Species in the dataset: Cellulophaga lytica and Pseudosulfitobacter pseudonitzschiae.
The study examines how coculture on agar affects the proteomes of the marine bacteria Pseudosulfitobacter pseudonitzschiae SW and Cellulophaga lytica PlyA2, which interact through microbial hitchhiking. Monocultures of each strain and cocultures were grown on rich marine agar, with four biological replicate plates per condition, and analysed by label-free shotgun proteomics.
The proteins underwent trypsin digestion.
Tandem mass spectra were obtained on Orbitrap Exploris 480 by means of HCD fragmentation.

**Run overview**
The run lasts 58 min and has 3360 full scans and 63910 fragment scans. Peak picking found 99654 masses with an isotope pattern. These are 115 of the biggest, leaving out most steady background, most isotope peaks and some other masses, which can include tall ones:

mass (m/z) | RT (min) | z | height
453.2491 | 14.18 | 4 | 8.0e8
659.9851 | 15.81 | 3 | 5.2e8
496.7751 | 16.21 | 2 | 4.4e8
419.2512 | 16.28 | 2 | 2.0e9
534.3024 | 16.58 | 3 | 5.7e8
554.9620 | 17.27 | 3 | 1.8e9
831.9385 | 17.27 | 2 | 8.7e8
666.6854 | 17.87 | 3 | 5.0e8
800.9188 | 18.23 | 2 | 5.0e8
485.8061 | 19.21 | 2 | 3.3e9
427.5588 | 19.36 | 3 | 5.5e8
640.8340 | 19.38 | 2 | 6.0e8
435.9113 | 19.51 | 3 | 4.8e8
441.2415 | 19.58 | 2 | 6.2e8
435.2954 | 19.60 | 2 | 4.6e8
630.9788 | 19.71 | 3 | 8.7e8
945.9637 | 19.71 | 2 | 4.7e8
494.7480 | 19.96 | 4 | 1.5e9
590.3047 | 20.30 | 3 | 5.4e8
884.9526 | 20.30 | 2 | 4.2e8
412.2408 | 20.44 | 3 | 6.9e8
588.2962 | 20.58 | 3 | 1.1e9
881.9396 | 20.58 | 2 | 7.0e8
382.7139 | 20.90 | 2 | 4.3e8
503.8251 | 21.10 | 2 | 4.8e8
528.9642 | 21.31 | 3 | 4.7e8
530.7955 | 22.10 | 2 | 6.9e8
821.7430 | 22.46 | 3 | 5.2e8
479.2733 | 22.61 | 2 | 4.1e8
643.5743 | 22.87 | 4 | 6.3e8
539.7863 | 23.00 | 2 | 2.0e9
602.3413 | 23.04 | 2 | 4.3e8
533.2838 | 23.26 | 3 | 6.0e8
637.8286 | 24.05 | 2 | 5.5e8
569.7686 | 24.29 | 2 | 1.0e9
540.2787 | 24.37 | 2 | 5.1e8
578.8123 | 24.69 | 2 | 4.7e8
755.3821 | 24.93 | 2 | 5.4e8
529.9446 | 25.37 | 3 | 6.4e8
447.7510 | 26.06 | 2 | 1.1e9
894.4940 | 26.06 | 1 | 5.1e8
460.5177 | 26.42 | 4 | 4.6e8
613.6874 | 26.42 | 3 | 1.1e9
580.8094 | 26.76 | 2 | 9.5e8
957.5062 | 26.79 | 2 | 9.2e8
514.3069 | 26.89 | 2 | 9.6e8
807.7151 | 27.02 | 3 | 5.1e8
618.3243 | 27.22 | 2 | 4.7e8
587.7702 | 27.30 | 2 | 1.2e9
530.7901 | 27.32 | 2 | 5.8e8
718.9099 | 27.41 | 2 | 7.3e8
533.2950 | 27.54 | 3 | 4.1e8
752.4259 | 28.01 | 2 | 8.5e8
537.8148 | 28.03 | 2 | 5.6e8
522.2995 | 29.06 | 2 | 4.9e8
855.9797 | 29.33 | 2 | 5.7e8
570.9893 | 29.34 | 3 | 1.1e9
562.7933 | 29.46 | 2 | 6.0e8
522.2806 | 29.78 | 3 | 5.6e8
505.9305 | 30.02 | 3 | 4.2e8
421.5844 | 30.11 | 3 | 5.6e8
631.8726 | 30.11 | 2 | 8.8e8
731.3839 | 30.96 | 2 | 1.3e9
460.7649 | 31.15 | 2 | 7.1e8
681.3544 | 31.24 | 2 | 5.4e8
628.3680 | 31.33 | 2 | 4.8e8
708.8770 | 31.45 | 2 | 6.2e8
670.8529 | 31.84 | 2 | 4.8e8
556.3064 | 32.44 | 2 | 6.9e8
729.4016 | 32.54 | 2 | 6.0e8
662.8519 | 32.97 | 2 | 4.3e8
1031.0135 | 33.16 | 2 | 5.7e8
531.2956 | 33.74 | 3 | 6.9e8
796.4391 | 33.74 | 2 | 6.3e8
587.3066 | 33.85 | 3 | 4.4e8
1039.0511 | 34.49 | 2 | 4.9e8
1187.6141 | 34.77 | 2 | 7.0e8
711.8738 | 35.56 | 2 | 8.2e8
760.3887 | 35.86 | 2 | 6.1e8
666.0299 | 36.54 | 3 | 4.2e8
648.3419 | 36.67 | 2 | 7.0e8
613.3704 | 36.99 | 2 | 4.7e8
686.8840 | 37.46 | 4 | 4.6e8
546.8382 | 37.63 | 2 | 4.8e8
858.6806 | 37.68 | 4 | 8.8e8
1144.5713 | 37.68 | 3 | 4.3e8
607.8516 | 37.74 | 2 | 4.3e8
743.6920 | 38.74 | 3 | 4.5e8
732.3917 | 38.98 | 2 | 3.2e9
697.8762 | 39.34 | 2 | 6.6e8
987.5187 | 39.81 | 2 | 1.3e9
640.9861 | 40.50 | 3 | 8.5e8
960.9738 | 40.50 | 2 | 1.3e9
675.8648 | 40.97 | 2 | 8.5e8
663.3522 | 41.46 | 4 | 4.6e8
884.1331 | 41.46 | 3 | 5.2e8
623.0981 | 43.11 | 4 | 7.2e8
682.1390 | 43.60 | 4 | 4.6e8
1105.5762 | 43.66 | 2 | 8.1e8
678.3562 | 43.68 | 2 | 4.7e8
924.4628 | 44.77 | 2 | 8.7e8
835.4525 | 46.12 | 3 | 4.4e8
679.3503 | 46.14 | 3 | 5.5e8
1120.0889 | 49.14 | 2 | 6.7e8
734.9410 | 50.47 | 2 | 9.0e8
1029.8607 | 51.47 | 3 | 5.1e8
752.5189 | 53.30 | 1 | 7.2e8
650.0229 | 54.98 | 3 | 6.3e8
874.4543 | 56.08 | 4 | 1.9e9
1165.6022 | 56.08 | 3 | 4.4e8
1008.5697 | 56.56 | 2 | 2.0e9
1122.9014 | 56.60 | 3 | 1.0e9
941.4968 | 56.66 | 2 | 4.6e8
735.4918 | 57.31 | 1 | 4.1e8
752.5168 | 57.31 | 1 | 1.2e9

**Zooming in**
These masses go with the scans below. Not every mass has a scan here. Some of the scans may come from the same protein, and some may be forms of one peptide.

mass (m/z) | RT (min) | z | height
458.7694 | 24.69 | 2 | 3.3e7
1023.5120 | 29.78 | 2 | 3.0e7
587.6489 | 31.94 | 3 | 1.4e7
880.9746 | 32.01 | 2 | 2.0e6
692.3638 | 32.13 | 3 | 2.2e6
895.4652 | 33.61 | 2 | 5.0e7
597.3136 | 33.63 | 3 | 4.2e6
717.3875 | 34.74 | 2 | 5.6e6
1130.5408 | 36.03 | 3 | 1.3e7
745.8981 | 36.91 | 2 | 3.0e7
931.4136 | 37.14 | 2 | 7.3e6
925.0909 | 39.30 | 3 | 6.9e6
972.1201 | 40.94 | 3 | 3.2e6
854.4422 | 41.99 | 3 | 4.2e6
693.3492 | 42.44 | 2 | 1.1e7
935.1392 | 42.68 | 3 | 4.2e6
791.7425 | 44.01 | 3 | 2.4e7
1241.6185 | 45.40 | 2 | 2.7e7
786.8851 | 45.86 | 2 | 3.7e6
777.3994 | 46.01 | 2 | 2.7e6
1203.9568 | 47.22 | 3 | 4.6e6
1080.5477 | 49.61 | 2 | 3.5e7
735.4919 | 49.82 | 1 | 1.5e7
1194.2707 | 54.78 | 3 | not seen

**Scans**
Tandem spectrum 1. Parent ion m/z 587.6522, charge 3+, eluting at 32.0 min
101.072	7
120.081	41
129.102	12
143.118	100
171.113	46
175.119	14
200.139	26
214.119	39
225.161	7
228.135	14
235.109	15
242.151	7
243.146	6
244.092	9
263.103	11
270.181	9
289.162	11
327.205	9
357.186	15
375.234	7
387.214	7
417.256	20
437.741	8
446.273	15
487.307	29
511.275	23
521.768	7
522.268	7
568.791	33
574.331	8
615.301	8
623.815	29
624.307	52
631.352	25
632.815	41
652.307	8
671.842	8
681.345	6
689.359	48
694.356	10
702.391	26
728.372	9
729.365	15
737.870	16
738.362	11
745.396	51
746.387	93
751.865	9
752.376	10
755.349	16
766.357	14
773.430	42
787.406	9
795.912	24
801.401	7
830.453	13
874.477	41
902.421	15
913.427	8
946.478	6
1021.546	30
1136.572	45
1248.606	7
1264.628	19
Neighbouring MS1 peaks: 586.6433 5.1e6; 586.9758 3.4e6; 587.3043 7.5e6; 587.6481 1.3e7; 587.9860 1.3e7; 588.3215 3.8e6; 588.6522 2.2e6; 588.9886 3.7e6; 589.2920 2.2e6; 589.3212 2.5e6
Labelled peaks:
101.072 → Q immonium
120.081 → F immonium
143.118 → a(2)
171.113 → b(2)
175.119 → y(1)
200.139 → internal NL-CO
214.119 → internal VN
228.135 → internal NL
235.109 → internal DF-CO
242.151 → internal LQ
244.092 → internal QD
263.103 → internal DF
270.181 → b(3)
289.162 → y(2)
327.205 → internal IVN
387.214 → y(7)++
417.256 → y(3)
437.741 → y(8)++
511.275 → y(9)++
568.791 → y(10)++
623.815 → y(11)-H2O++
624.307 → y(11)-NH3++
632.815 → y(11)++
689.359 → y(12)++
702.391 → y(6)
728.372 → b(14)-NH3++
737.870 → y(13)-NH3++
746.387 → y(13)++
773.430 → y(7)
787.406 → y(14)-NH3++
795.912 → y(14)++
874.477 → y(8)
1021.546 → y(9)
1136.572 → y(10)
1264.628 → y(11)
Call: GIVNLQDFTADGIKNR
Certainty: 0.99
From: RagB/SusD domain-containing protein (Celly_2430, F0RHI1)
Another precursor seems to contribute: NKNPWDFINGQATVR/3 at m/z 587.30, with b(2) 243.146, b(3) 357.186, y(3) 375.234, y(4) 446.273, y(5) 574.331, y(6) 631.352, y(7) 745.396, b(6) 755.349, b(7) 902.421

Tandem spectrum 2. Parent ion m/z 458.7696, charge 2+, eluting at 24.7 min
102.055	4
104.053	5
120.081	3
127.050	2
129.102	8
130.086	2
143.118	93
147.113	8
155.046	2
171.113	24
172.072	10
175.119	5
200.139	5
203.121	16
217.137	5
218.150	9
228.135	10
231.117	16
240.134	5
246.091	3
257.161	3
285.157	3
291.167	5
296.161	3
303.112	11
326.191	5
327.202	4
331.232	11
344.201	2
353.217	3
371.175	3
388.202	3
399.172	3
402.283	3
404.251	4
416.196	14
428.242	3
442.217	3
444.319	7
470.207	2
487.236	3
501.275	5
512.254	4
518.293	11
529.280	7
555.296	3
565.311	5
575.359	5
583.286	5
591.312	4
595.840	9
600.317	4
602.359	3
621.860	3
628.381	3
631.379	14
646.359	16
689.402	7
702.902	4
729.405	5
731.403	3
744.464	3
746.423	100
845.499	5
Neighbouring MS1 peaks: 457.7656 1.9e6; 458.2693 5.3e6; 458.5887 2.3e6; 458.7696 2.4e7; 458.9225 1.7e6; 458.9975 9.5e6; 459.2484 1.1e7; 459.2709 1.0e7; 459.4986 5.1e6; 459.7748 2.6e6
Labelled peaks:
104.053 → M immonium
129.102 → y(1)-H2O
130.086 → y(1)-NH3
143.118 → a(2)
147.113 → y(1)
171.113 → b(2)
172.072 → internal GN
200.139 → a(3)
218.150 → y(2)
228.135 → b(3)
246.091 → internal NM
303.112 → internal GNM
331.232 → y(3)
416.196 → internal GNML
444.319 → y(4)
575.359 → y(5)
689.402 → y(6)
746.423 → y(7)
845.499 → y(8)
Call: AVGNMLLAK
Certainty: 0.99
From: RagB/SusD domain-containing protein (Celly_2430, F0RHI1)

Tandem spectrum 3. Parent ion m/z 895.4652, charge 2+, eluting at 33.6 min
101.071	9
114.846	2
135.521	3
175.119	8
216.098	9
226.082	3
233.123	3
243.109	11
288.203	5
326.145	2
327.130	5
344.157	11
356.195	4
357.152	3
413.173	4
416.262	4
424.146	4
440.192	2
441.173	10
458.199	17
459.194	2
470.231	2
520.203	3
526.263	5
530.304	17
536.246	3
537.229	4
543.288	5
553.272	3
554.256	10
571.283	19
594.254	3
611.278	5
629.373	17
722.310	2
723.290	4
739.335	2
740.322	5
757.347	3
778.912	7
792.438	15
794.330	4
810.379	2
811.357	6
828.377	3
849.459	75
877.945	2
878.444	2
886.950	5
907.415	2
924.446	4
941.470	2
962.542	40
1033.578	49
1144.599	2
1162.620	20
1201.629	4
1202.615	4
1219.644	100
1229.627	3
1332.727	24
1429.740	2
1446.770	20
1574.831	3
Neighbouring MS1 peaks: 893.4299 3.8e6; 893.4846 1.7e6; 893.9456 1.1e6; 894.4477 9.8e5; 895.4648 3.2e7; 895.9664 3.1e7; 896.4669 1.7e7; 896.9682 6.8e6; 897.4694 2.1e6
Labelled peaks:
101.071 → Q immonium
175.119 → y(1)
216.098 → b(2)
243.109 → internal NQ
288.203 → y(2)
326.145 → b(3)-H2O
327.130 → b(3)-NH3
344.157 → b(3)
356.195 → internal QNL
357.152 → internal NQN
416.262 → y(3)
440.192 → b(4)-H2O
441.173 → b(4)-NH3
458.199 → b(4)
530.304 → y(4)
543.288 → a(5)
553.272 → b(5)-H2O
554.256 → b(5)-NH3
571.283 → b(5)
611.278 → b(6)-NH3
629.373 → y(5)
739.335 → b(7)-H2O
740.322 → b(7)-NH3
757.347 → b(7)
778.912 → y(14)-H2O++
792.438 → y(6)
810.379 → b(8)-H2O
811.357 → b(8)-NH3
828.377 → b(8)
849.459 → y(7)
886.950 → parent-NH3++
924.446 → b(9)-NH3
941.470 → b(9)
962.542 → y(8)
1033.578 → y(9)
1162.620 → y(10)
1201.629 → y(11)-H2O
1202.615 → y(11)-NH3
1219.644 → y(11)
1332.727 → y(12)
1429.740 → y(13)-NH3
1446.770 → y(13)
1574.831 → y(14)
Call: TNQNLGEALGYVNQIR
Certainty: 0.98
From: RagB/SusD domain-containing protein (Celly_2430, F0RHI1)

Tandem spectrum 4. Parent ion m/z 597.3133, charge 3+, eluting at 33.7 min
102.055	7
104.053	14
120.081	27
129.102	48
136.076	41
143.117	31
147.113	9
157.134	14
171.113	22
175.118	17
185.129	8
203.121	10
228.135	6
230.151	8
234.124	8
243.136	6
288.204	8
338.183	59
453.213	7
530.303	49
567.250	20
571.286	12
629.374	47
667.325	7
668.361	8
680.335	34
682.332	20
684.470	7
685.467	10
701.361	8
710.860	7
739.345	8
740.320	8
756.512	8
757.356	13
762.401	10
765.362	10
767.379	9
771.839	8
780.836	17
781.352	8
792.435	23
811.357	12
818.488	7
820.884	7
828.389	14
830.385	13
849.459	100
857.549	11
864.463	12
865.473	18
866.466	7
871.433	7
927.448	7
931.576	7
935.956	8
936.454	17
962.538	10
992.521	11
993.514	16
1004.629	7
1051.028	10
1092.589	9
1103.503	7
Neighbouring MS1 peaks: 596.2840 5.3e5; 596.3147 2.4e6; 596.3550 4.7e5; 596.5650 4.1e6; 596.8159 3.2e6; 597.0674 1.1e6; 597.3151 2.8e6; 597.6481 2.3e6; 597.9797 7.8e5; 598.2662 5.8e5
The same neutral mass as scan 3, in a different charge state and at about the same time. Recurring here: scan 3's b(8), y(1), y(2), y(4), y(5), y(6), y(7) and y(8).
Labelled peaks:
102.055 → E immonium
136.076 → Y immonium
175.118 → y(1)
288.204 → y(2)
530.303 → y(4)
571.286 → b(5)
629.374 → y(5)
739.345 → b(7)-H2O
740.320 → b(7)-NH3
757.356 → b(7)
792.435 → y(6)
811.357 → b(8)-NH3
828.389 → b(8)
849.459 → y(7)
962.538 → y(8)
Call: TNQNLGEALGYVNQIR
Certainty: 0.99
From: RagB/SusD domain-containing protein (Celly_2430, F0RHI1)

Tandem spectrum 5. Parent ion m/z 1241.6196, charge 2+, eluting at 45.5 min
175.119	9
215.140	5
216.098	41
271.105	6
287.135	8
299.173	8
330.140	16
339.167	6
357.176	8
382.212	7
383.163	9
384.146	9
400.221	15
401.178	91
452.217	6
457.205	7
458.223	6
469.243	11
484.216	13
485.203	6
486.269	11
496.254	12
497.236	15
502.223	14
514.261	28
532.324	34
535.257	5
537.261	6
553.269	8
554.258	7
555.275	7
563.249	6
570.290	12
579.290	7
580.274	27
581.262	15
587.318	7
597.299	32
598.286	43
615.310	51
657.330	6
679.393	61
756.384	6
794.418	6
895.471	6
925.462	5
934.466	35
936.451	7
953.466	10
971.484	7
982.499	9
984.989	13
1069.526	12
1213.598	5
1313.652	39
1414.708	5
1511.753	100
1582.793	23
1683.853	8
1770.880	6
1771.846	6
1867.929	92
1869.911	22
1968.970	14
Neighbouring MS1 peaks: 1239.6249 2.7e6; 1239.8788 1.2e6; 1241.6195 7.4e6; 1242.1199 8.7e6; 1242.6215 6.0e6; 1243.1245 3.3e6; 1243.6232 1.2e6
Labelled peaks:
175.119 → y(1)
215.140 → internal LT
216.098 → b(2)
287.135 → internal TNA
299.173 → internal NAL
330.140 → b(3)
357.176 → internal PSTA
383.163 → b(4)-H2O
400.221 → internal TNAL
401.178 → b(4)
486.269 → a(5)
496.254 → b(5)-H2O
497.236 → b(5)-NH3
514.261 → b(5)
532.324 → y(4)
555.275 → internal PSTAPT
587.318 → a(6)
597.299 → b(6)-H2O
598.286 → b(6)-NH3
615.310 → b(6)
657.330 → y(11)++
679.393 → y(5)
756.384 → y(13)++
794.418 → y(6)
895.471 → y(7)
925.462 → y(17)-H2O++
934.466 → y(17)++
953.466 → b(10)-H2O
971.484 → b(10)
982.499 → y(8)
984.989 → y(18)++
1069.526 → y(9)
1313.652 → y(11)
1414.708 → y(12)
1511.753 → y(13)
1582.793 → y(14)
1683.853 → y(15)
1770.880 → y(16)
1867.929 → y(17)
1968.970 → y(18)
Call: NTNALTPSTAPTPFSSTDFPLFR
Certainty: 0.99
From: RagB/SusD domain-containing protein (Celly_2430, F0RHI1)

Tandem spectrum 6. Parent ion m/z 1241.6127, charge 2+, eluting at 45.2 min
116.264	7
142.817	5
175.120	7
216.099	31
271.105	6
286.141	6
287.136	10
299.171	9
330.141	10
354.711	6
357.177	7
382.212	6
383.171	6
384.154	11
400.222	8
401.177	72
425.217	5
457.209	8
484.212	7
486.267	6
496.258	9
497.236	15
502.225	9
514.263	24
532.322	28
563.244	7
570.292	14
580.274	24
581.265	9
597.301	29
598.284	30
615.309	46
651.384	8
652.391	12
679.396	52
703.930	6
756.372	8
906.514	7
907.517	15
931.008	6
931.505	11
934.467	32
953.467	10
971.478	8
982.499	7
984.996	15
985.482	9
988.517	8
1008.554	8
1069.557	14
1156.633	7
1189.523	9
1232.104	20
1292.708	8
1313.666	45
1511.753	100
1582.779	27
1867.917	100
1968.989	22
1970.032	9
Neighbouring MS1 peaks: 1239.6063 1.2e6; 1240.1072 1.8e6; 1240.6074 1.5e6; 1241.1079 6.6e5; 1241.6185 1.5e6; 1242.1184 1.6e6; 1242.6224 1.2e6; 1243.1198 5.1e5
The same precursor as scan 5 and at about the same time. Shared peaks include that scan's y(11), y(13), y(13)++, y(14), y(17), y(17)++, y(18) and y(18)++.
Labelled peaks:
175.120 → y(1)
216.099 → b(2)
286.141 → internal TPS
287.136 → internal TNA
299.171 → internal NAL
330.141 → b(3)
357.177 → internal PSTA
383.171 → b(4)-H2O
384.154 → b(4)-NH3
400.222 → internal TNAL
401.177 → b(4)
486.267 → a(5)
496.258 → b(5)-H2O
497.236 → b(5)-NH3
514.263 → b(5)
532.322 → y(4)
597.301 → b(6)-H2O
598.284 → b(6)-NH3
615.309 → b(6)
679.396 → y(5)
756.372 → y(13)++
934.467 → y(17)++
953.467 → b(10)-H2O
971.478 → b(10)
982.499 → y(8)
984.996 → y(18)++
1313.666 → y(11)
1511.753 → y(13)
1582.779 → y(14)
1867.917 → y(17)
1968.989 → y(18)
Call: NTNALTPSTAPTPFSSTDFPLFR
Certainty: 0.90
From: RagB/SusD domain-containing protein (Celly_2430, F0RHI1)

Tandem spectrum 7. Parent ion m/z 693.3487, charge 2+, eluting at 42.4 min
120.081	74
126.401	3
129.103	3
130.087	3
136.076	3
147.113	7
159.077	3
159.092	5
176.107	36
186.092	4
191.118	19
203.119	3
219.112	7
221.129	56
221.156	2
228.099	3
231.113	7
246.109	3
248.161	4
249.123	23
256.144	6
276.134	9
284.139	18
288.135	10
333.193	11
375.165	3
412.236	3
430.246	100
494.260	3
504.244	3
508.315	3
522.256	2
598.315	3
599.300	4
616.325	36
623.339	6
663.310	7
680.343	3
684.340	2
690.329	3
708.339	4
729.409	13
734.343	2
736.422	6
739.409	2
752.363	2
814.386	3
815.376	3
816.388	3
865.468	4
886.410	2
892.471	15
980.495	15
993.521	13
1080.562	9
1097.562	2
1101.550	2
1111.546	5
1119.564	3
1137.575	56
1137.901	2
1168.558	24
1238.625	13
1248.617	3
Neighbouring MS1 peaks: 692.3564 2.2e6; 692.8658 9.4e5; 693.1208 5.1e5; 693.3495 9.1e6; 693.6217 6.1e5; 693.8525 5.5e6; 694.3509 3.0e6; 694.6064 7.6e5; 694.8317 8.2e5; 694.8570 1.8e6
Labelled peaks:
120.081 → F immonium
129.103 → y(1)-H2O
130.087 → y(1)-NH3
136.076 → Y immonium
147.113 → y(1)
159.077 → internal TG
159.092 → W immonium
221.129 → a(2)
228.099 → internal TGS-H2O
231.113 → b(2)-H2O
246.109 → internal TGS
249.123 → b(2)
256.144 → internal WP-CO
284.139 → internal WP
288.135 → b(3)-H2O
333.193 → y(2)
375.165 → b(4)-H2O
412.236 → y(3)-H2O
430.246 → y(3)
598.315 → y(4)-H2O
599.300 → y(4)-NH3
616.325 → y(4)
684.340 → parent-H2O++
729.409 → y(5)
752.363 → b(7)-H2O
892.471 → y(6)
993.521 → y(7)
1080.562 → y(8)
1119.564 → y(9)-H2O
1137.575 → y(9)
1238.625 → y(10)
Call: FTGSTYLWPWK
Certainty: 0.99
From: RagB/SusD domain-containing protein (Celly_2430, F0RHI1)
Another precursor seems to contribute: AFGMDEIDFLTK/2 at m/z 693.83, with b(2) 219.112, y(2) 248.161, b(3) 276.134, y(4) 508.315, y(5) 623.339, y(6) 736.422, y(7) 865.468, y(8) 980.495, y(10) 1168.558

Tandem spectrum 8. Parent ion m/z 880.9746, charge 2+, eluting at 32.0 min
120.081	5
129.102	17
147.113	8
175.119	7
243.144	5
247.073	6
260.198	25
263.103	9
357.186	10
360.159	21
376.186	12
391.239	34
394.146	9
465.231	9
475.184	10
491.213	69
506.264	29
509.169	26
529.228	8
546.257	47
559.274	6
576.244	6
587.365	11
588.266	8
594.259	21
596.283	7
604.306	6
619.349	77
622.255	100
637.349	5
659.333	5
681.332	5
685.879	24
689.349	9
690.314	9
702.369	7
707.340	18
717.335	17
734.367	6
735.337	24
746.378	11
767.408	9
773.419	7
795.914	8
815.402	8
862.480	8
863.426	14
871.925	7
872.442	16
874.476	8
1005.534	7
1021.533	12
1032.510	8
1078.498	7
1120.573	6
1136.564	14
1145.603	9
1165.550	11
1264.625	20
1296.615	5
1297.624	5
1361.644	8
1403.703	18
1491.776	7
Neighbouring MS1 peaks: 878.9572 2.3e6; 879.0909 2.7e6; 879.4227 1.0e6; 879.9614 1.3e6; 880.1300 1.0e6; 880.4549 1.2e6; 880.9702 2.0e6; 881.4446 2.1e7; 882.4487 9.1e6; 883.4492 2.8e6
The same neutral mass as scan 1, at another charge and at about the same time. The peaks in common include scan 1's y(7), y(8), y(9), y(10), y(11), y(12)++, y(13)++ and y(14)++.
Labelled peaks:
120.081 → F immonium
175.119 → y(1)
587.365 → y(5)
689.349 → y(12)++
746.378 → y(13)++
773.419 → y(7)
795.914 → y(14)++
872.442 → parent-NH3++
874.476 → y(8)
1021.533 → y(9)
1136.564 → y(10)
1264.625 → y(11)
1491.776 → y(13)
Call: GIVNLQDFTADGIKNR
Certainty: 0.90
From: RagB/SusD domain-containing protein (Celly_2430, F0RHI1)

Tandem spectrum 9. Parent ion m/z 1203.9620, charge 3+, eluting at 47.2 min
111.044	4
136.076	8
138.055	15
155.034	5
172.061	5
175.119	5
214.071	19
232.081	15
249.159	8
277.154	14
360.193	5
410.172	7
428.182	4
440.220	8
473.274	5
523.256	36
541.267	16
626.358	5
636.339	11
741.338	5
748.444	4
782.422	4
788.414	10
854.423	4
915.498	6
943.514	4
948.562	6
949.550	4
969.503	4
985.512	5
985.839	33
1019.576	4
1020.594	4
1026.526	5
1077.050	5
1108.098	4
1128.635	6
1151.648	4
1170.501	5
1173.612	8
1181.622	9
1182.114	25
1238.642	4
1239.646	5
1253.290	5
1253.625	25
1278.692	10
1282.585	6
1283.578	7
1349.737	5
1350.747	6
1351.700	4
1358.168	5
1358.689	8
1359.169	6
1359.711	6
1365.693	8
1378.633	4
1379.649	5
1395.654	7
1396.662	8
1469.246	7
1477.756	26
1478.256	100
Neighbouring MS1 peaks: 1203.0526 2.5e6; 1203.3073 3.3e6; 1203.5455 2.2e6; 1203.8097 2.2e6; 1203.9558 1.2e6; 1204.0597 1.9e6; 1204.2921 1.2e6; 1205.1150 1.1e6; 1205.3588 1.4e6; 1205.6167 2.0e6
Labelled peaks:
136.076 → Y immonium
175.119 → y(1)
249.159 → a(2)
277.154 → b(2)
410.172 → internal YYT-H2O
428.182 → internal YYT
440.220 → b(3)
523.256 → b(4)-H2O
541.267 → b(4)
636.339 → b(5)-H2O
943.514 → y(8)
1128.635 → y(10)
1239.646 → y(11)-H2O
1282.585 → b(10)
1283.578 → b(10) isotope
1365.693 → y(24)++
1378.633 → b(11)-NH3
1379.649 → b(11)-NH3 isotope
1395.654 → b(11)
1396.662 → b(11) isotope
1469.246 → y(26)-H2O++
1478.256 → y(26)++
Call: IYYTIPQC[+71.0371]N[+0.9840]NLLSVLDNVDTEGKEQVIAEVR via the M+1 peak
Certainty: 0.50
Alternatives: IYYTIPQC[+71.0371]NN[+0.9840]LLSVLDNVDTEGKEQVIAEVR via the M+1 peak, 0.35
From: RagB/SusD domain-containing protein (Celly_2430, F0RHI1), if the peptide is right

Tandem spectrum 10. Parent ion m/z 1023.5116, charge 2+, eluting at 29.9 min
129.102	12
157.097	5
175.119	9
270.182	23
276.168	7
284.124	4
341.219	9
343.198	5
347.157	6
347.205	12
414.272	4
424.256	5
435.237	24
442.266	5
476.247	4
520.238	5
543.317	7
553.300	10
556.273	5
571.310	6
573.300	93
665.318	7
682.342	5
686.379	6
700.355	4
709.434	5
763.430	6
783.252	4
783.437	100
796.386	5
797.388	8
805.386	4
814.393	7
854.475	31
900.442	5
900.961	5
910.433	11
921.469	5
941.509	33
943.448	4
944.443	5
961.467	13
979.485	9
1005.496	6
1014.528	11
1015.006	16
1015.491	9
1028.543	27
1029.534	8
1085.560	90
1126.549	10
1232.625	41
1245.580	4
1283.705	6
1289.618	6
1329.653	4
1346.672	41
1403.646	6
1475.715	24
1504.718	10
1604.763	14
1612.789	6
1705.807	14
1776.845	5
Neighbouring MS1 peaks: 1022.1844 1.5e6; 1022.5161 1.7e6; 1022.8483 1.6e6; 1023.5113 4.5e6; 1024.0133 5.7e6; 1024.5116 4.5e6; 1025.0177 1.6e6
Labelled peaks:
129.102 → a(2)
157.097 → b(2)
175.119 → y(1)
270.182 → b(3)
276.168 → y(2)
341.219 → b(4)
347.205 → y(3)
414.272 → a(5)
424.256 → b(5)-H2O
442.266 → b(5)
476.247 → y(4)
543.317 → a(6)
553.300 → b(6)-H2O
556.273 → y(5)-NH3
571.310 → b(6)
573.300 → y(5)
682.342 → b(7)-H2O
686.379 → y(6)
700.355 → b(7)
783.437 → y(7)
796.386 → b(8)-H2O
814.393 → b(8)
854.475 → y(8)
941.509 → y(9)
943.448 → b(9)-H2O
944.443 → b(9)-NH3
961.467 → b(9)
1015.006 → parent-NH3++
1028.543 → y(10)
1085.560 → y(11)
1232.625 → y(12)
1245.580 → b(13)-H2O
1329.653 → y(13)-NH3
1346.672 → y(13)
1475.715 → y(14)
1604.763 → y(15)
1705.807 → y(16)
1776.845 → y(17)
Call: GVLATEENFGSSAPLPEATR
Certainty: 0.99
From: RagB/SusD domain-containing protein (Celly_2430, F0RHI1)

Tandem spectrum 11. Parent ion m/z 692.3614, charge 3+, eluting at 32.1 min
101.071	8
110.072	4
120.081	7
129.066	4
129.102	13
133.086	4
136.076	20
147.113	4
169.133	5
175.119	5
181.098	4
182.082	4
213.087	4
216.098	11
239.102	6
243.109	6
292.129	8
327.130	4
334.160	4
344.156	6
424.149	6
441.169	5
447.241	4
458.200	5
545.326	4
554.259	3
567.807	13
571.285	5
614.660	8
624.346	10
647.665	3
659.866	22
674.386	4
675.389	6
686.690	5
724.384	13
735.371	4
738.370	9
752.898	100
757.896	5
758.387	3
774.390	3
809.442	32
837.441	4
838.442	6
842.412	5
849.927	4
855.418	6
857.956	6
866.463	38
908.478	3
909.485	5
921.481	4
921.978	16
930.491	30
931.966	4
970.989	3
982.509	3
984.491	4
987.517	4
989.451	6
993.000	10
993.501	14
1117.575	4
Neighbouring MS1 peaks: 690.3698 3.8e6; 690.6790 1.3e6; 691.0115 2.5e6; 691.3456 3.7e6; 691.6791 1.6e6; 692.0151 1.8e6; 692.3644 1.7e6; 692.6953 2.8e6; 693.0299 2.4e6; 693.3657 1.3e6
Compared with scan 3, the neutral mass is about 285.15 Da heavier. Recurring here: scan 3's b(2), b(3), b(4), b(5) and y(1).
Labelled peaks:
101.071 → Q immonium
136.076 → Y immonium
175.119 → y(1)
216.098 → b(2)
243.109 → internal NQ
327.130 → b(3)-NH3
344.156 → b(3)
441.169 → b(4)-NH3
458.200 → b(4)
554.259 → b(5)-NH3
567.807 → y(9)++
571.285 → b(5)
624.346 → y(10)++
659.866 → y(11)++
686.690 → parent-NH3+++
724.384 → y(12)++
752.898 → y(13)++
809.442 → y(14)++
857.956 → y(15)-NH3++
866.463 → y(15)++
921.481 → y(16)-H2O++
921.978 → y(16)-NH3++
930.491 → y(16)++
987.517 → y(17)++
1117.575 → y(9)-NH3
Call: TNQNLGEALGYVNQIRER
Certainty: 0.99
From: RagB/SusD domain-containing protein (Celly_2430, F0RHI1)

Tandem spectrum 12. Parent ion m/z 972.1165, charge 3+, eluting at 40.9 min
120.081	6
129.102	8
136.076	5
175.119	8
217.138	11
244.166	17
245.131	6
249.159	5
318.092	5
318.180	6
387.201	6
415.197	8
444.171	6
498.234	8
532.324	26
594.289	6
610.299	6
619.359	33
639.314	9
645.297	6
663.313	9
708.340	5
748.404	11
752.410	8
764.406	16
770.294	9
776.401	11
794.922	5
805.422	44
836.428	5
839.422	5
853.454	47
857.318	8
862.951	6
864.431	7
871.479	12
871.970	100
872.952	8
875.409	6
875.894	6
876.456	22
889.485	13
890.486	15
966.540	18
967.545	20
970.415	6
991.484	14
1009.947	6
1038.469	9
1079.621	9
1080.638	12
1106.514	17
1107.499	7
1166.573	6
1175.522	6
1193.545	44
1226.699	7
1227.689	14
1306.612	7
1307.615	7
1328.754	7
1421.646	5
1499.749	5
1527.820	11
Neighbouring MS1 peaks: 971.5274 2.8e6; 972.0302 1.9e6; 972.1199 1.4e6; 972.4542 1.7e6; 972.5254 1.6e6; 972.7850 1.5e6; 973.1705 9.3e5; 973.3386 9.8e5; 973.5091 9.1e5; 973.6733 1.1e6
Labelled peaks:
120.081 → F immonium
136.076 → Y immonium
175.119 → y(1)
249.159 → a(2)
318.092 → internal SDD
444.171 → internal PGSSD
532.324 → y(4)
619.359 → y(5)
639.314 → b(6)
645.297 → y(12)-NH3++
748.404 → y(6)
752.410 → b(7)
805.422 → y(7)
839.422 → b(8)
875.409 → y(17)++
876.456 → y(8)
991.484 → y(9)
1009.947 → y(20)++
1038.469 → y(21)++
1106.514 → y(10)
1175.522 → y(11)-H2O
1193.545 → y(11)
1306.612 → y(12)
1307.615 → y(12) isotope
1421.646 → y(13)
Call: LYGSFALSGPDGPGSSDISDDAGESPFLR
Certainty: 0.99
From: RagB/SusD domain-containing protein (Celly_2430, F0RHI1)

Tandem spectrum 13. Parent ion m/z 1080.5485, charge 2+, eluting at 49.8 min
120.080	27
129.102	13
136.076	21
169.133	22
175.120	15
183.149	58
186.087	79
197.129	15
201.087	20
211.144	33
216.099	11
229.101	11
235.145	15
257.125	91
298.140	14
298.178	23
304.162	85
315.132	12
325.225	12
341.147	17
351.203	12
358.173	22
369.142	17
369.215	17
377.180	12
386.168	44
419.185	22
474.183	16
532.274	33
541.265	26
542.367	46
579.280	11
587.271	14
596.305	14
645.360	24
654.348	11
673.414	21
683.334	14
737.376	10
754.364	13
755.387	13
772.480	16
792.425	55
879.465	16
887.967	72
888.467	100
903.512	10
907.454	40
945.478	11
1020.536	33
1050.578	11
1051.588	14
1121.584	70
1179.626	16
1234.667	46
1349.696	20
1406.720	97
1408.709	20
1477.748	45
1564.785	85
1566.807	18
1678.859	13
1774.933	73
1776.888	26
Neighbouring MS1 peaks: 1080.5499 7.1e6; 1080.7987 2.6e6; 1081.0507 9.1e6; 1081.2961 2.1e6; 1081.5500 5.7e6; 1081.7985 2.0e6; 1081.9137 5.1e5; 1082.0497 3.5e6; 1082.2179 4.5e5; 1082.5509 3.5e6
Labelled peaks:
120.080 → F immonium
175.120 → y(1)
183.149 → internal PI-CO
186.087 → b(2)
201.087 → internal AE
211.144 → internal PI
216.099 → internal SAG
257.125 → b(3)
298.140 → internal AEP
298.178 → internal PIS
304.162 → y(2)
315.132 → internal NAE
358.173 → a(4)
369.142 → b(4)-NH3
369.215 → internal PISA
386.168 → b(4)
419.185 → y(3)
532.274 → y(4)
541.265 → internal PISAGD
579.280 → b(6)-NH3
596.305 → b(6)
645.360 → y(5)
683.334 → b(7)
792.425 → y(6)
887.967 → y(16)++
888.467 → y(16)++ isotope
907.454 → y(7)
1020.536 → y(8)
1121.584 → y(9)
1234.667 → y(10)
1349.696 → y(11)
1406.720 → y(12)
1477.748 → y(13)
1564.785 → y(14)
1774.933 → y(16)
Call: ANAEPISAGDLTLDFILDER
Certainty: 0.99
From: RagB/SusD domain-containing protein (Celly_2430, F0RHI1)

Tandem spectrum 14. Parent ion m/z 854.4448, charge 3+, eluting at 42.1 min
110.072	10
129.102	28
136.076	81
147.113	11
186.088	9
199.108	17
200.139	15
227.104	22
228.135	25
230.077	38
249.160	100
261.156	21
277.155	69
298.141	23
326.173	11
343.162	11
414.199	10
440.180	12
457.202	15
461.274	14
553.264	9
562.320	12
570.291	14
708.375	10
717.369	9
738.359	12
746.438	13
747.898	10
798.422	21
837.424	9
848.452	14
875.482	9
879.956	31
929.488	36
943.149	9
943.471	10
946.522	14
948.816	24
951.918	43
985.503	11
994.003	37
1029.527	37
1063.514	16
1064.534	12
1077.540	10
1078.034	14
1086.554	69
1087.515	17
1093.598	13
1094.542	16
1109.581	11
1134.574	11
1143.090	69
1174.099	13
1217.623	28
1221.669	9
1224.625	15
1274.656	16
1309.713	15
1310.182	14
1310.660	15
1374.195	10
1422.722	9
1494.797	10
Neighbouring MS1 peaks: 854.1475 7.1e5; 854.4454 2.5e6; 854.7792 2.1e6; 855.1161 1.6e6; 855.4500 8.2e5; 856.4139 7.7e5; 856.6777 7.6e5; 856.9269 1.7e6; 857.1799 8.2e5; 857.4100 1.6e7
Labelled peaks:
129.102 → y(1)-H2O
136.076 → Y immonium
147.113 → y(1)
186.088 → internal NA
200.139 → internal IN-CO
228.135 → internal IN
249.160 → a(2)
261.156 → y(2)
277.155 → b(2)
414.199 → internal NAEV
461.274 → y(4)
562.320 → y(5)
746.438 → y(7)
747.898 → y(14)++
798.422 → y(15)++
848.452 → parent-H2O+++
875.482 → y(8)
879.956 → y(16)++
929.488 → y(17)++
946.522 → y(9)
985.503 → y(18)-NH3++
994.003 → y(18)++
1029.527 → y(19)++
1077.540 → y(20)-H2O++
1078.034 → y(20)-NH3++
1086.554 → y(20)++
1093.598 → y(10)
1094.542 → b(20)++
1134.574 → y(21)-NH3++
1143.090 → y(21)++
1221.669 → y(11)
1224.625 → y(22)++
1494.797 → y(14)
Call: LYINAEVYTGTDKFAEALTSINK
Certainty: 0.99
From: RagB/SusD domain-containing protein (Celly_2430, F0RHI1)

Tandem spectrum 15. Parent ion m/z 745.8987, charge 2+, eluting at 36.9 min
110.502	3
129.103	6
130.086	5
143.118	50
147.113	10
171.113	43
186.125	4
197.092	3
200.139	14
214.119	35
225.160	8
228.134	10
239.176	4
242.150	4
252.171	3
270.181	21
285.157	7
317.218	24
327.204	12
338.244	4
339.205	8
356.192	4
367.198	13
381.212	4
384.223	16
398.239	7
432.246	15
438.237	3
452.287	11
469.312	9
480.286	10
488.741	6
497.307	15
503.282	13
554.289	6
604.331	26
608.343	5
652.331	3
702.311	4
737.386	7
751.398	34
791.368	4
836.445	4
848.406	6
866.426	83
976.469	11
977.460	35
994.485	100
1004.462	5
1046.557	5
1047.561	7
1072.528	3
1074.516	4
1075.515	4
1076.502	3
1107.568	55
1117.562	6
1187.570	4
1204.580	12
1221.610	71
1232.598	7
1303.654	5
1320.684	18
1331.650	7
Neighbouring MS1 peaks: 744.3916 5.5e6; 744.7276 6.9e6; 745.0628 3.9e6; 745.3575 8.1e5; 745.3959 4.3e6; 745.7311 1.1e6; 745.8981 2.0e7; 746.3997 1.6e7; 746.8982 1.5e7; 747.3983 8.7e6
Against scan 8, the neutral mass is about 270.15 Da lighter. Moved by the same mass: that scan's y(5) to 317.218 (y(3) here), y(8) to 604.331 (y(6) here), y(9) to 751.398 (y(7) here), y(10) to 866.426 (y(8) here), y(11) to 994.485 (y(9) here).
Labelled peaks:
129.103 → y(1)-H2O
130.086 → y(1)-NH3
143.118 → a(2)
147.113 → y(1)
171.113 → b(2)
186.125 → internal VN-CO
200.139 → internal NL-CO
214.119 → internal VN
228.134 → internal NL
242.150 → internal LQ
252.171 → b(3)-H2O
270.181 → b(3)
317.218 → y(3)
327.204 → internal IVN
356.192 → internal NLQ
367.198 → b(4)-NH3
384.223 → b(4)
432.246 → y(4)
469.312 → a(5)
480.286 → b(5)-NH3
488.741 → y(9)-H2O++
497.307 → b(5)
503.282 → y(5)
554.289 → y(10)++
604.331 → y(6)
608.343 → b(6)-NH3
652.331 → y(12)-NH3++
737.386 → parent-NH3++
751.398 → y(7)
866.426 → y(8)
976.469 → y(9)-H2O
977.460 → y(9)-NH3
994.485 → y(9)
1107.568 → y(10)
1204.580 → y(11)-NH3
1221.610 → y(11)
1303.654 → y(12)-NH3
1320.684 → y(12)
Call: GIVNLQDFTADGIK
Certainty: 0.99
From: RagB/SusD domain-containing protein (Celly_2430, F0RHI1)

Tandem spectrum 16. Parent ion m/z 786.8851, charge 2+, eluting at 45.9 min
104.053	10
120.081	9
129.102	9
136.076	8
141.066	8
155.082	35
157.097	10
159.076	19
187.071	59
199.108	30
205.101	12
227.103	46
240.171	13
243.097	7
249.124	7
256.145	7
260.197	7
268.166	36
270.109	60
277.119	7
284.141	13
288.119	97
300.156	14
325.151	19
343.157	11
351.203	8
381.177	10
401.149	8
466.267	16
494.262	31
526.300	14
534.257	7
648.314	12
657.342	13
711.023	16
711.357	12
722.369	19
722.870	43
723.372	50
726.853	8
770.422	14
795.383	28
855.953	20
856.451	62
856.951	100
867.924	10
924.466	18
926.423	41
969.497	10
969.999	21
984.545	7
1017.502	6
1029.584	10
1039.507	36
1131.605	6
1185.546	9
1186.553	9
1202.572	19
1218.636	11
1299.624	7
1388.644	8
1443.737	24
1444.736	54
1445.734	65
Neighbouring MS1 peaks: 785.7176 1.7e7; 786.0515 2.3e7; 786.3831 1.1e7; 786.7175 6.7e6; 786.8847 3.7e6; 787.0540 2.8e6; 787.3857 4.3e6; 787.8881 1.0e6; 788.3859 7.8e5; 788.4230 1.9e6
Labelled peaks:
104.053 → M immonium
120.081 → F immonium
136.076 → Y immonium
300.156 → b(3)
534.257 → b(5)
648.314 → y(6)
795.383 → y(7)
926.423 → y(8)
1039.507 → y(9)
1185.546 → y(10)-NH3
1186.553 → y(10)-NH3 isotope
1202.572 → y(10)
1388.644 → y(12)
Call: LADAYLMFAECAVR
Certainty: 0.90
From: RagB/SusD domain-containing protein (Celly_2430, F0RHI1)

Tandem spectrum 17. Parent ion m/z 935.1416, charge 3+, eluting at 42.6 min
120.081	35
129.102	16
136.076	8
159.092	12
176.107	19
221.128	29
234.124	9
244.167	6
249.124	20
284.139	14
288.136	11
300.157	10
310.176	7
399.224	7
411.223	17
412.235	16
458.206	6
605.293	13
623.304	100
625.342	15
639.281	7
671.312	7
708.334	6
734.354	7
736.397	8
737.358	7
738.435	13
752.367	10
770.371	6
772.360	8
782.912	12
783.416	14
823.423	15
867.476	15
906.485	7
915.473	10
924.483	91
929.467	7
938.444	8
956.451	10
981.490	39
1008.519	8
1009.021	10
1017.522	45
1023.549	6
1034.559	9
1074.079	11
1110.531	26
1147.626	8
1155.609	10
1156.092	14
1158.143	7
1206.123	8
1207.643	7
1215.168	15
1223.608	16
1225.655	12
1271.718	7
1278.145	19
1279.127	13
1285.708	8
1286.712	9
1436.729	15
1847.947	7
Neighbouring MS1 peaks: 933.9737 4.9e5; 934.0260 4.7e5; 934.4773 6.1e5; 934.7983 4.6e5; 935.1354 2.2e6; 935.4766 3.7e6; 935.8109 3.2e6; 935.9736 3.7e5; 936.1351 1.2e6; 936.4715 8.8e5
Labelled peaks:
120.081 → F immonium
129.102 → y(1)-H2O
136.076 → Y immonium
159.092 → W immonium
221.128 → a(2)
249.124 → b(2)
284.139 → internal WP
288.136 → b(3)-H2O
300.157 → internal LEG
310.176 → y(2)
399.224 → internal GVLE
411.223 → y(3)
412.235 → internal PWK
605.293 → y(5)-H2O
623.304 → y(5)
639.281 → b(6)-H2O
736.397 → y(6)
752.367 → b(7)-H2O
770.371 → b(7)
782.912 → y(15)++
783.416 → y(15)++ isotope
823.423 → y(7)
915.473 → y(17)-H2O++
924.483 → y(8)
929.467 → parent-NH3+++
938.444 → b(8)-H2O
956.451 → b(8)
981.490 → y(9)
1008.519 → y(18)-H2O++
1009.021 → y(18)-NH3++
1017.522 → y(18)++
1074.079 → y(19)++
1110.531 → y(10)
1155.609 → y(20)++
1206.123 → y(21)++
1223.608 → y(11)
1278.145 → y(23)++
1436.729 → y(14)
1847.947 → y(17)
Call: FTGSTYLWPWKGGVLEGTSIPDTYK
Certainty: 0.99
From: RagB/SusD domain-containing protein (Celly_2430, F0RHI1)

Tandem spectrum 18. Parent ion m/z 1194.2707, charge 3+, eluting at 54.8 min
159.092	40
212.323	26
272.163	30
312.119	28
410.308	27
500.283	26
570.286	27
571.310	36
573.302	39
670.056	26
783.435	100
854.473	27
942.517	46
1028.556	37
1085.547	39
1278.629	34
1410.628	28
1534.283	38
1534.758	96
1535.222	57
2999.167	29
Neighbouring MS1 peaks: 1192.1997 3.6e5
Against scan 10, the neutral mass is about 1534.78 Da heavier. Shared peaks include scan 10's y(5), y(7), y(8), y(10) and y(11).
Labelled peaks:
272.163 → b(3)
573.302 → y(5)
783.435 → y(7)
854.473 → y(8)
1028.556 → y(10)
1085.547 → y(11)
Call: SLAYYYLIDTFGKGVLATEENFGSSAPLPEATR
Certainty: 0.60
From: RagB/SusD domain-containing protein (Celly_2430, F0RHI1), if the peptide is right

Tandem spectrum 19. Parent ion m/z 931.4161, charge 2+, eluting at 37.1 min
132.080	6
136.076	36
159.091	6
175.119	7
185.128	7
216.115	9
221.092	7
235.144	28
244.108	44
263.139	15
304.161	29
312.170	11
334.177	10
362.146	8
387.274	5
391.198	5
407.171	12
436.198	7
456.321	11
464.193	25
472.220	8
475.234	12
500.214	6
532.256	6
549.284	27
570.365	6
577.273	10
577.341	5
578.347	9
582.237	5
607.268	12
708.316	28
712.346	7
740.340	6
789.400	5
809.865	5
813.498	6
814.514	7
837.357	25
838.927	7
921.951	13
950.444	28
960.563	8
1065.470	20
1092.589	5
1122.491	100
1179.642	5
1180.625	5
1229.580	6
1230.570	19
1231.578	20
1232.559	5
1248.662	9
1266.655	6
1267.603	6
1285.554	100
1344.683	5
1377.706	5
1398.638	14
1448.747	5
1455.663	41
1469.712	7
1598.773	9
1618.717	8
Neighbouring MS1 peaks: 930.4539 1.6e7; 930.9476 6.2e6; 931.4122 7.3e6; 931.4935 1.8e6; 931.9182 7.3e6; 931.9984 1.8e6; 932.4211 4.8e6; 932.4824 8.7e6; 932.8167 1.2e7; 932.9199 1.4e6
Labelled peaks:
136.076 → Y immonium
159.091 → W immonium
175.119 → y(1)
216.115 → a(2)
221.092 → internal YG
244.108 → b(2)
304.161 → y(2)
334.177 → internal YGL
391.198 → internal GLYG
407.171 → b(3)
436.198 → a(4)
464.193 → b(4)
549.284 → a(5)
577.273 → b(5)
607.268 → y(5)
708.316 → y(6)
712.346 → a(6)
740.340 → b(6)
809.865 → y(14)++
837.357 → y(7)
950.444 → y(8)
1065.470 → y(9)
1122.491 → y(10)
1285.554 → y(11)
1398.638 → y(12)
1455.663 → y(13)
1618.717 → y(14)
Call: GWYGLYGDLETSTDER
Certainty: 0.99
From: RagB/SusD domain-containing protein (Celly_2430, F0RHI1)
Another precursor seems to contribute: ALVEAEGDFDKAIDVLR/2 at m/z 930.99, with b(2) 185.128, y(3) 387.274, y(7) 814.514, y(11) 1248.662, y(12) 1377.706, y(13) 1448.747

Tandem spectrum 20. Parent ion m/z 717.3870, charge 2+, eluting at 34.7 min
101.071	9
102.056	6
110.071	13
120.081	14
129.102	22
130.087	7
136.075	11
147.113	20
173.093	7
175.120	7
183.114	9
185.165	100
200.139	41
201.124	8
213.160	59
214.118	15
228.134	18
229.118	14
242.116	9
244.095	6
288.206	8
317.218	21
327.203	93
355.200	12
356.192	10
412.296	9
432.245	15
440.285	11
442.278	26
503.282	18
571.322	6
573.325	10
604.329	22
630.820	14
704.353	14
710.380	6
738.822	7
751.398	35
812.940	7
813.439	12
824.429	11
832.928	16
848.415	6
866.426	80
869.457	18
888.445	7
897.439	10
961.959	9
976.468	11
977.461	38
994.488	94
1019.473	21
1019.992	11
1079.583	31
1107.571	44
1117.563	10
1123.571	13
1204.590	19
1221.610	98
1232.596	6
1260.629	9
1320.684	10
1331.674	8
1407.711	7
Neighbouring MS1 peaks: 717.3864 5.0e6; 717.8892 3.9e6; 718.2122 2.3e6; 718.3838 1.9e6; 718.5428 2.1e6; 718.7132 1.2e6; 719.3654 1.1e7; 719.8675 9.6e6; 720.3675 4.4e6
Relative to scan 15, the neutral mass is about 57.02 Da lighter. Recurring here: scan 15's y(5), y(6), y(7), y(8), y(9), y(10), y(11) and y(12). Shifted by that mass: that scan's b(3) to 213.160 (b(2) here), b(4) to 327.203 (b(3) here), b(5) to 440.285 (b(4) here).
Labelled peaks:
101.071 → Q immonium
120.081 → F immonium
129.102 → y(1)-H2O
130.087 → y(1)-NH3
147.113 → y(1)
173.093 → internal TA
185.165 → a(2)
200.139 → internal NL-CO
213.160 → b(2)
214.118 → internal VN
228.134 → internal NL
244.095 → internal QD
317.218 → y(3)
327.203 → b(3)
356.192 → internal NLQ
432.245 → y(4)
440.285 → b(4)
503.282 → y(5)
604.329 → y(6)
751.398 → y(7)
848.415 → y(8)-H2O
866.426 → y(8)
976.468 → y(9)-H2O
977.461 → y(9)-NH3
994.488 → y(9)
1107.571 → y(10)
1204.590 → y(11)-NH3
1221.610 → y(11)
1320.684 → y(12)
Call: IVNLQDFTADGIK
Certainty: 0.99
From: RagB/SusD domain-containing protein (Celly_2430, F0RHI1)

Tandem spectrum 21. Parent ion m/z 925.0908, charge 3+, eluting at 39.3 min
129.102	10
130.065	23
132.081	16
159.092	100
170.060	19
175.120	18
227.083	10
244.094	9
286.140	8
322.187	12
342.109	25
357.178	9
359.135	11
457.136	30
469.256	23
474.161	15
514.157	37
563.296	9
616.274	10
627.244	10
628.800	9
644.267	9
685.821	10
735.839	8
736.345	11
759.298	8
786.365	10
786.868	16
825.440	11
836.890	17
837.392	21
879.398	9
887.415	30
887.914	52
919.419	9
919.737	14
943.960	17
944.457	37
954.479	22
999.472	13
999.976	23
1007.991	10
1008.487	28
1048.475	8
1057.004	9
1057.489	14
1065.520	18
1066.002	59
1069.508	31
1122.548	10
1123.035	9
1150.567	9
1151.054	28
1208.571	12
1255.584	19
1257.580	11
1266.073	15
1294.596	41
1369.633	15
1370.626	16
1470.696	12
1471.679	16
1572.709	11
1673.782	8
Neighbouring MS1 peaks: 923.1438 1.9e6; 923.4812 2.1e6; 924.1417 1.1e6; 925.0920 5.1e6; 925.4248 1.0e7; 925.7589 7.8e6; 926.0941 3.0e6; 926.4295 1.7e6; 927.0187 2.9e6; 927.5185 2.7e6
Labelled peaks:
159.092 → W immonium
175.120 → y(1)
286.140 → internal DGL
322.187 → y(2)
357.178 → internal LDQ
359.135 → b(3)
469.256 → y(3)
474.161 → b(4)
616.274 → a(6)
644.267 → b(6)
735.839 → y(11)++
736.345 → y(11)++ isotope
759.298 → b(7)
786.365 → y(12)++
786.868 → y(12)++ isotope
825.440 → y(6)
836.890 → y(13)++
837.392 → y(13)++ isotope
887.415 → y(14)++
887.914 → y(14)++ isotope
919.419 → parent-NH3+++
943.960 → y(15)++
944.457 → y(15)++ isotope
954.479 → y(7)
999.472 → y(16)-NH3++
999.976 → y(16)-NH3++ isotope
1007.991 → y(16)++
1069.508 → y(8)
1150.567 → y(19)++
1255.584 → y(9)
1369.633 → y(10)
1370.626 → y(10) isotope
1470.696 → y(11)
Call: WGDDGLDQLTTTTNWDENNKFFR
Certainty: 0.99
From: RagB/SusD domain-containing protein (Celly_2430, F0RHI1)

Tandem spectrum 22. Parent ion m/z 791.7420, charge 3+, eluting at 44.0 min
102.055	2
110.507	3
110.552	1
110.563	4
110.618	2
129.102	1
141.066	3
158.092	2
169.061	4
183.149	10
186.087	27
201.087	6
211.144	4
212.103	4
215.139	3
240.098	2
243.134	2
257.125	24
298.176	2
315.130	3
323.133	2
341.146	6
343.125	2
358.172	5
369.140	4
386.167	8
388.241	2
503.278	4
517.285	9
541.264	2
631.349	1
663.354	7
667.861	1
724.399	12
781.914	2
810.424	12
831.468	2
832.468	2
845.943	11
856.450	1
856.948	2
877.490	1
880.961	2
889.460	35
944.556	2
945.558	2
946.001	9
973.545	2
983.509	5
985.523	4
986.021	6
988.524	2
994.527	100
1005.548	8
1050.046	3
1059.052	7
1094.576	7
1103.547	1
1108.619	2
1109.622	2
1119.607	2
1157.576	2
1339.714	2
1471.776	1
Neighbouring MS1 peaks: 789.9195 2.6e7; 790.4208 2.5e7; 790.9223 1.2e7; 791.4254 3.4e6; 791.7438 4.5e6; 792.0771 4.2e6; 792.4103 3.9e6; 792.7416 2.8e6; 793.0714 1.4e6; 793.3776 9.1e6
Against scan 13, the neutral mass is about 213.12 Da heavier. Shared peaks include that scan's b(2), b(3) and b(4). Shifted by that mass, divided by the ion's charge: scan 13's y(1) to 388.241 (y(3) here), y(2) to 517.285 (y(4) here), y(6) to 1005.548 (y(8) here), y(16)++ to 994.527 (y(18)++ here).
Labelled peaks:
102.055 → E immonium
158.092 → a(2)
169.061 → b(2)-NH3
183.149 → internal PI-CO
186.087 → b(2)
201.087 → internal AE
211.144 → internal PI
215.139 → internal LT
240.098 → b(3)-NH3
257.125 → b(3)
298.176 → internal PIS
315.130 → internal NAE
358.172 → a(4)
369.140 → b(4)-NH3
386.167 → b(4)
388.241 → y(3)
503.278 → y(8)++
517.285 → y(4)
541.264 → internal PISAGD
667.861 → y(11)++
724.399 → y(12)++
781.914 → y(13)++
810.424 → y(14)++
845.943 → y(15)++
889.460 → y(16)++
946.001 → y(17)++
985.523 → y(18)-H2O++
986.021 → y(18)-NH3++
988.524 → y(8)-NH3
994.527 → y(18)++
1005.548 → y(8)
1050.046 → y(19)-H2O++
1059.052 → y(19)++
1094.576 → y(20)++
1103.547 → y(9)-NH3
Call: ANAEPISAGDLTLDFILDERGR
Certainty: 0.99
From: RagB/SusD domain-containing protein (Celly_2430, F0RHI1)

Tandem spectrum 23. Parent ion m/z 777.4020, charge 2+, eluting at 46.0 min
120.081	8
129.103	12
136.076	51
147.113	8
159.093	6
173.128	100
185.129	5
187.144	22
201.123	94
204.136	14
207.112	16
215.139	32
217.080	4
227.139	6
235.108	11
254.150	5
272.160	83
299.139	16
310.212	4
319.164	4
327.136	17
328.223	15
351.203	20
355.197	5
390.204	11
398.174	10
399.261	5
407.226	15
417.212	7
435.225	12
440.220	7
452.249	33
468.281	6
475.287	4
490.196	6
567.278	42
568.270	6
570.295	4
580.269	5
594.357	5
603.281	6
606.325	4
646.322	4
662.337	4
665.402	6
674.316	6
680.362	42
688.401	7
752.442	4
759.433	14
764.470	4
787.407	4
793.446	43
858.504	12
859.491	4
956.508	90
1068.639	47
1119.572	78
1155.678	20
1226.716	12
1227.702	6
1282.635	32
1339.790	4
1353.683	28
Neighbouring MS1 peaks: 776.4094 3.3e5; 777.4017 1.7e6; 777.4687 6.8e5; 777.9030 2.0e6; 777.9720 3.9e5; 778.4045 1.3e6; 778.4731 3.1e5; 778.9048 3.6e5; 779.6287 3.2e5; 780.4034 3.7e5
Labelled peaks:
120.081 → F immonium
129.103 → y(1)-H2O
136.076 → Y immonium
147.113 → y(1)
173.128 → a(2)
185.129 → internal LA
201.123 → b(2)
204.136 → y(2)
207.112 → internal AY-CO
217.080 → internal DT
235.108 → internal AY
254.150 → b(3)-H2O
272.160 → b(3)
299.139 → internal YY-CO
327.136 → internal YY
351.203 → y(3)
398.174 → internal AYY
407.226 → a(4)
417.212 → b(4)-H2O
435.225 → b(4)
440.220 → internal YYL
452.249 → y(4)
490.196 → internal YYY
567.278 → y(5)
603.281 → internal YYYL
680.362 → y(6)
793.446 → y(7)
956.508 → y(8)
1119.572 → y(9)
1282.635 → y(10)
1353.683 → y(11)
Call: SLAYYYLIDTFGK
Certainty: 0.99
From: RagB/SusD domain-containing protein (Celly_2430, F0RHI1)
Another precursor seems to contribute: TLLASPLVAAAAAVTGK/2 at m/z 777.47, with b(2) 215.139, b(3) 328.223, b(4) 399.261, y(5) 475.287, y(8) 688.401, y(9) 759.433, y(10) 858.504, y(12) 1068.639, y(13) 1155.678, y(14) 1226.716, y(15) 1339.790

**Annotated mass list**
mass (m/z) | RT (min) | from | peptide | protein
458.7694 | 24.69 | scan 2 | AVGNMLLAK | RagB/SusD domain-containing protein (F0RHI1)
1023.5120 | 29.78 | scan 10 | GVLATEENFGSSAPLPEATR | RagB/SusD domain-containing protein (F0RHI1)
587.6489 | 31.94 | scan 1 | GIVNLQDFTADGIKNR | RagB/SusD domain-containing protein (F0RHI1)
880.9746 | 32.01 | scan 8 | GIVNLQDFTADGIKNR | RagB/SusD domain-containing protein (F0RHI1)
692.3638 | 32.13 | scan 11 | TNQNLGEALGYVNQIRER | RagB/SusD domain-containing protein (F0RHI1)
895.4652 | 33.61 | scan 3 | TNQNLGEALGYVNQIR | RagB/SusD domain-containing protein (F0RHI1)
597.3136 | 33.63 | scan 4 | TNQNLGEALGYVNQIR | RagB/SusD domain-containing protein (F0RHI1)
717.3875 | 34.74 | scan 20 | IVNLQDFTADGIK | RagB/SusD domain-containing protein (F0RHI1)
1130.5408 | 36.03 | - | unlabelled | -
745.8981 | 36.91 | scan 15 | GIVNLQDFTADGIK | RagB/SusD domain-containing protein (F0RHI1)
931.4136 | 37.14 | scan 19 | GWYGLYGDLETSTDER | RagB/SusD domain-containing protein (F0RHI1)
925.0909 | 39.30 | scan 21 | WGDDGLDQLTTTTNWDENNKFFR | RagB/SusD domain-containing protein (F0RHI1)
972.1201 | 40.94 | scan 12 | LYGSFALSGPDGPGSSDISDDAGESPFLR | RagB/SusD domain-containing protein (F0RHI1)
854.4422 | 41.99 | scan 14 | LYINAEVYTGTDKFAEALTSINK | RagB/SusD domain-containing protein (F0RHI1)
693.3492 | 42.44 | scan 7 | FTGSTYLWPWK | RagB/SusD domain-containing protein (F0RHI1)
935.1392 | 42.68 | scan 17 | FTGSTYLWPWKGGVLEGTSIPDTYK | RagB/SusD domain-containing protein (F0RHI1)
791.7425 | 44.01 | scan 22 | ANAEPISAGDLTLDFILDERGR | RagB/SusD domain-containing protein (F0RHI1)
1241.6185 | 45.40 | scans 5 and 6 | NTNALTPSTAPTPFSSTDFPLFR | RagB/SusD domain-containing protein (F0RHI1)
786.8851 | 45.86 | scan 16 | LADAYLMFAECAVR | RagB/SusD domain-containing protein (F0RHI1)
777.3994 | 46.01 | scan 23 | SLAYYYLIDTFGK | RagB/SusD domain-containing protein (F0RHI1)
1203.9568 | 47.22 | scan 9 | IYYTIPQC[+71.0371]N[+0.9840]NLLSVLDNVDTEGKEQVIAEVR via the M+1 peak (only a guess) | RagB/SusD domain-containing protein (F0RHI1), if the peptide is right
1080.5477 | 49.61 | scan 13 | ANAEPISAGDLTLDFILDER | RagB/SusD domain-containing protein (F0RHI1)
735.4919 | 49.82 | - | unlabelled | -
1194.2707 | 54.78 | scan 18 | SLAYYYLIDTFGKGVLATEENFGSSAPLPEATR (uncertain) | RagB/SusD domain-containing protein (F0RHI1), if the peptide is right

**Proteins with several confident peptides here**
- Scans 1, 2, 3, 4, 5, 6, 7, 8, 10, 11, 12, 13, 14, 15, 16, 17, 19, 20, 21, 22 and 23: 18 peptides of RagB/SusD domain-containing protein (Celly_2430, F0RHI1). These scans cover residues 51-118, 158-190, 220-251, 327-342, 372-448 and 466-490 of its 511 residues. Scans 9 and 18 may belong here too.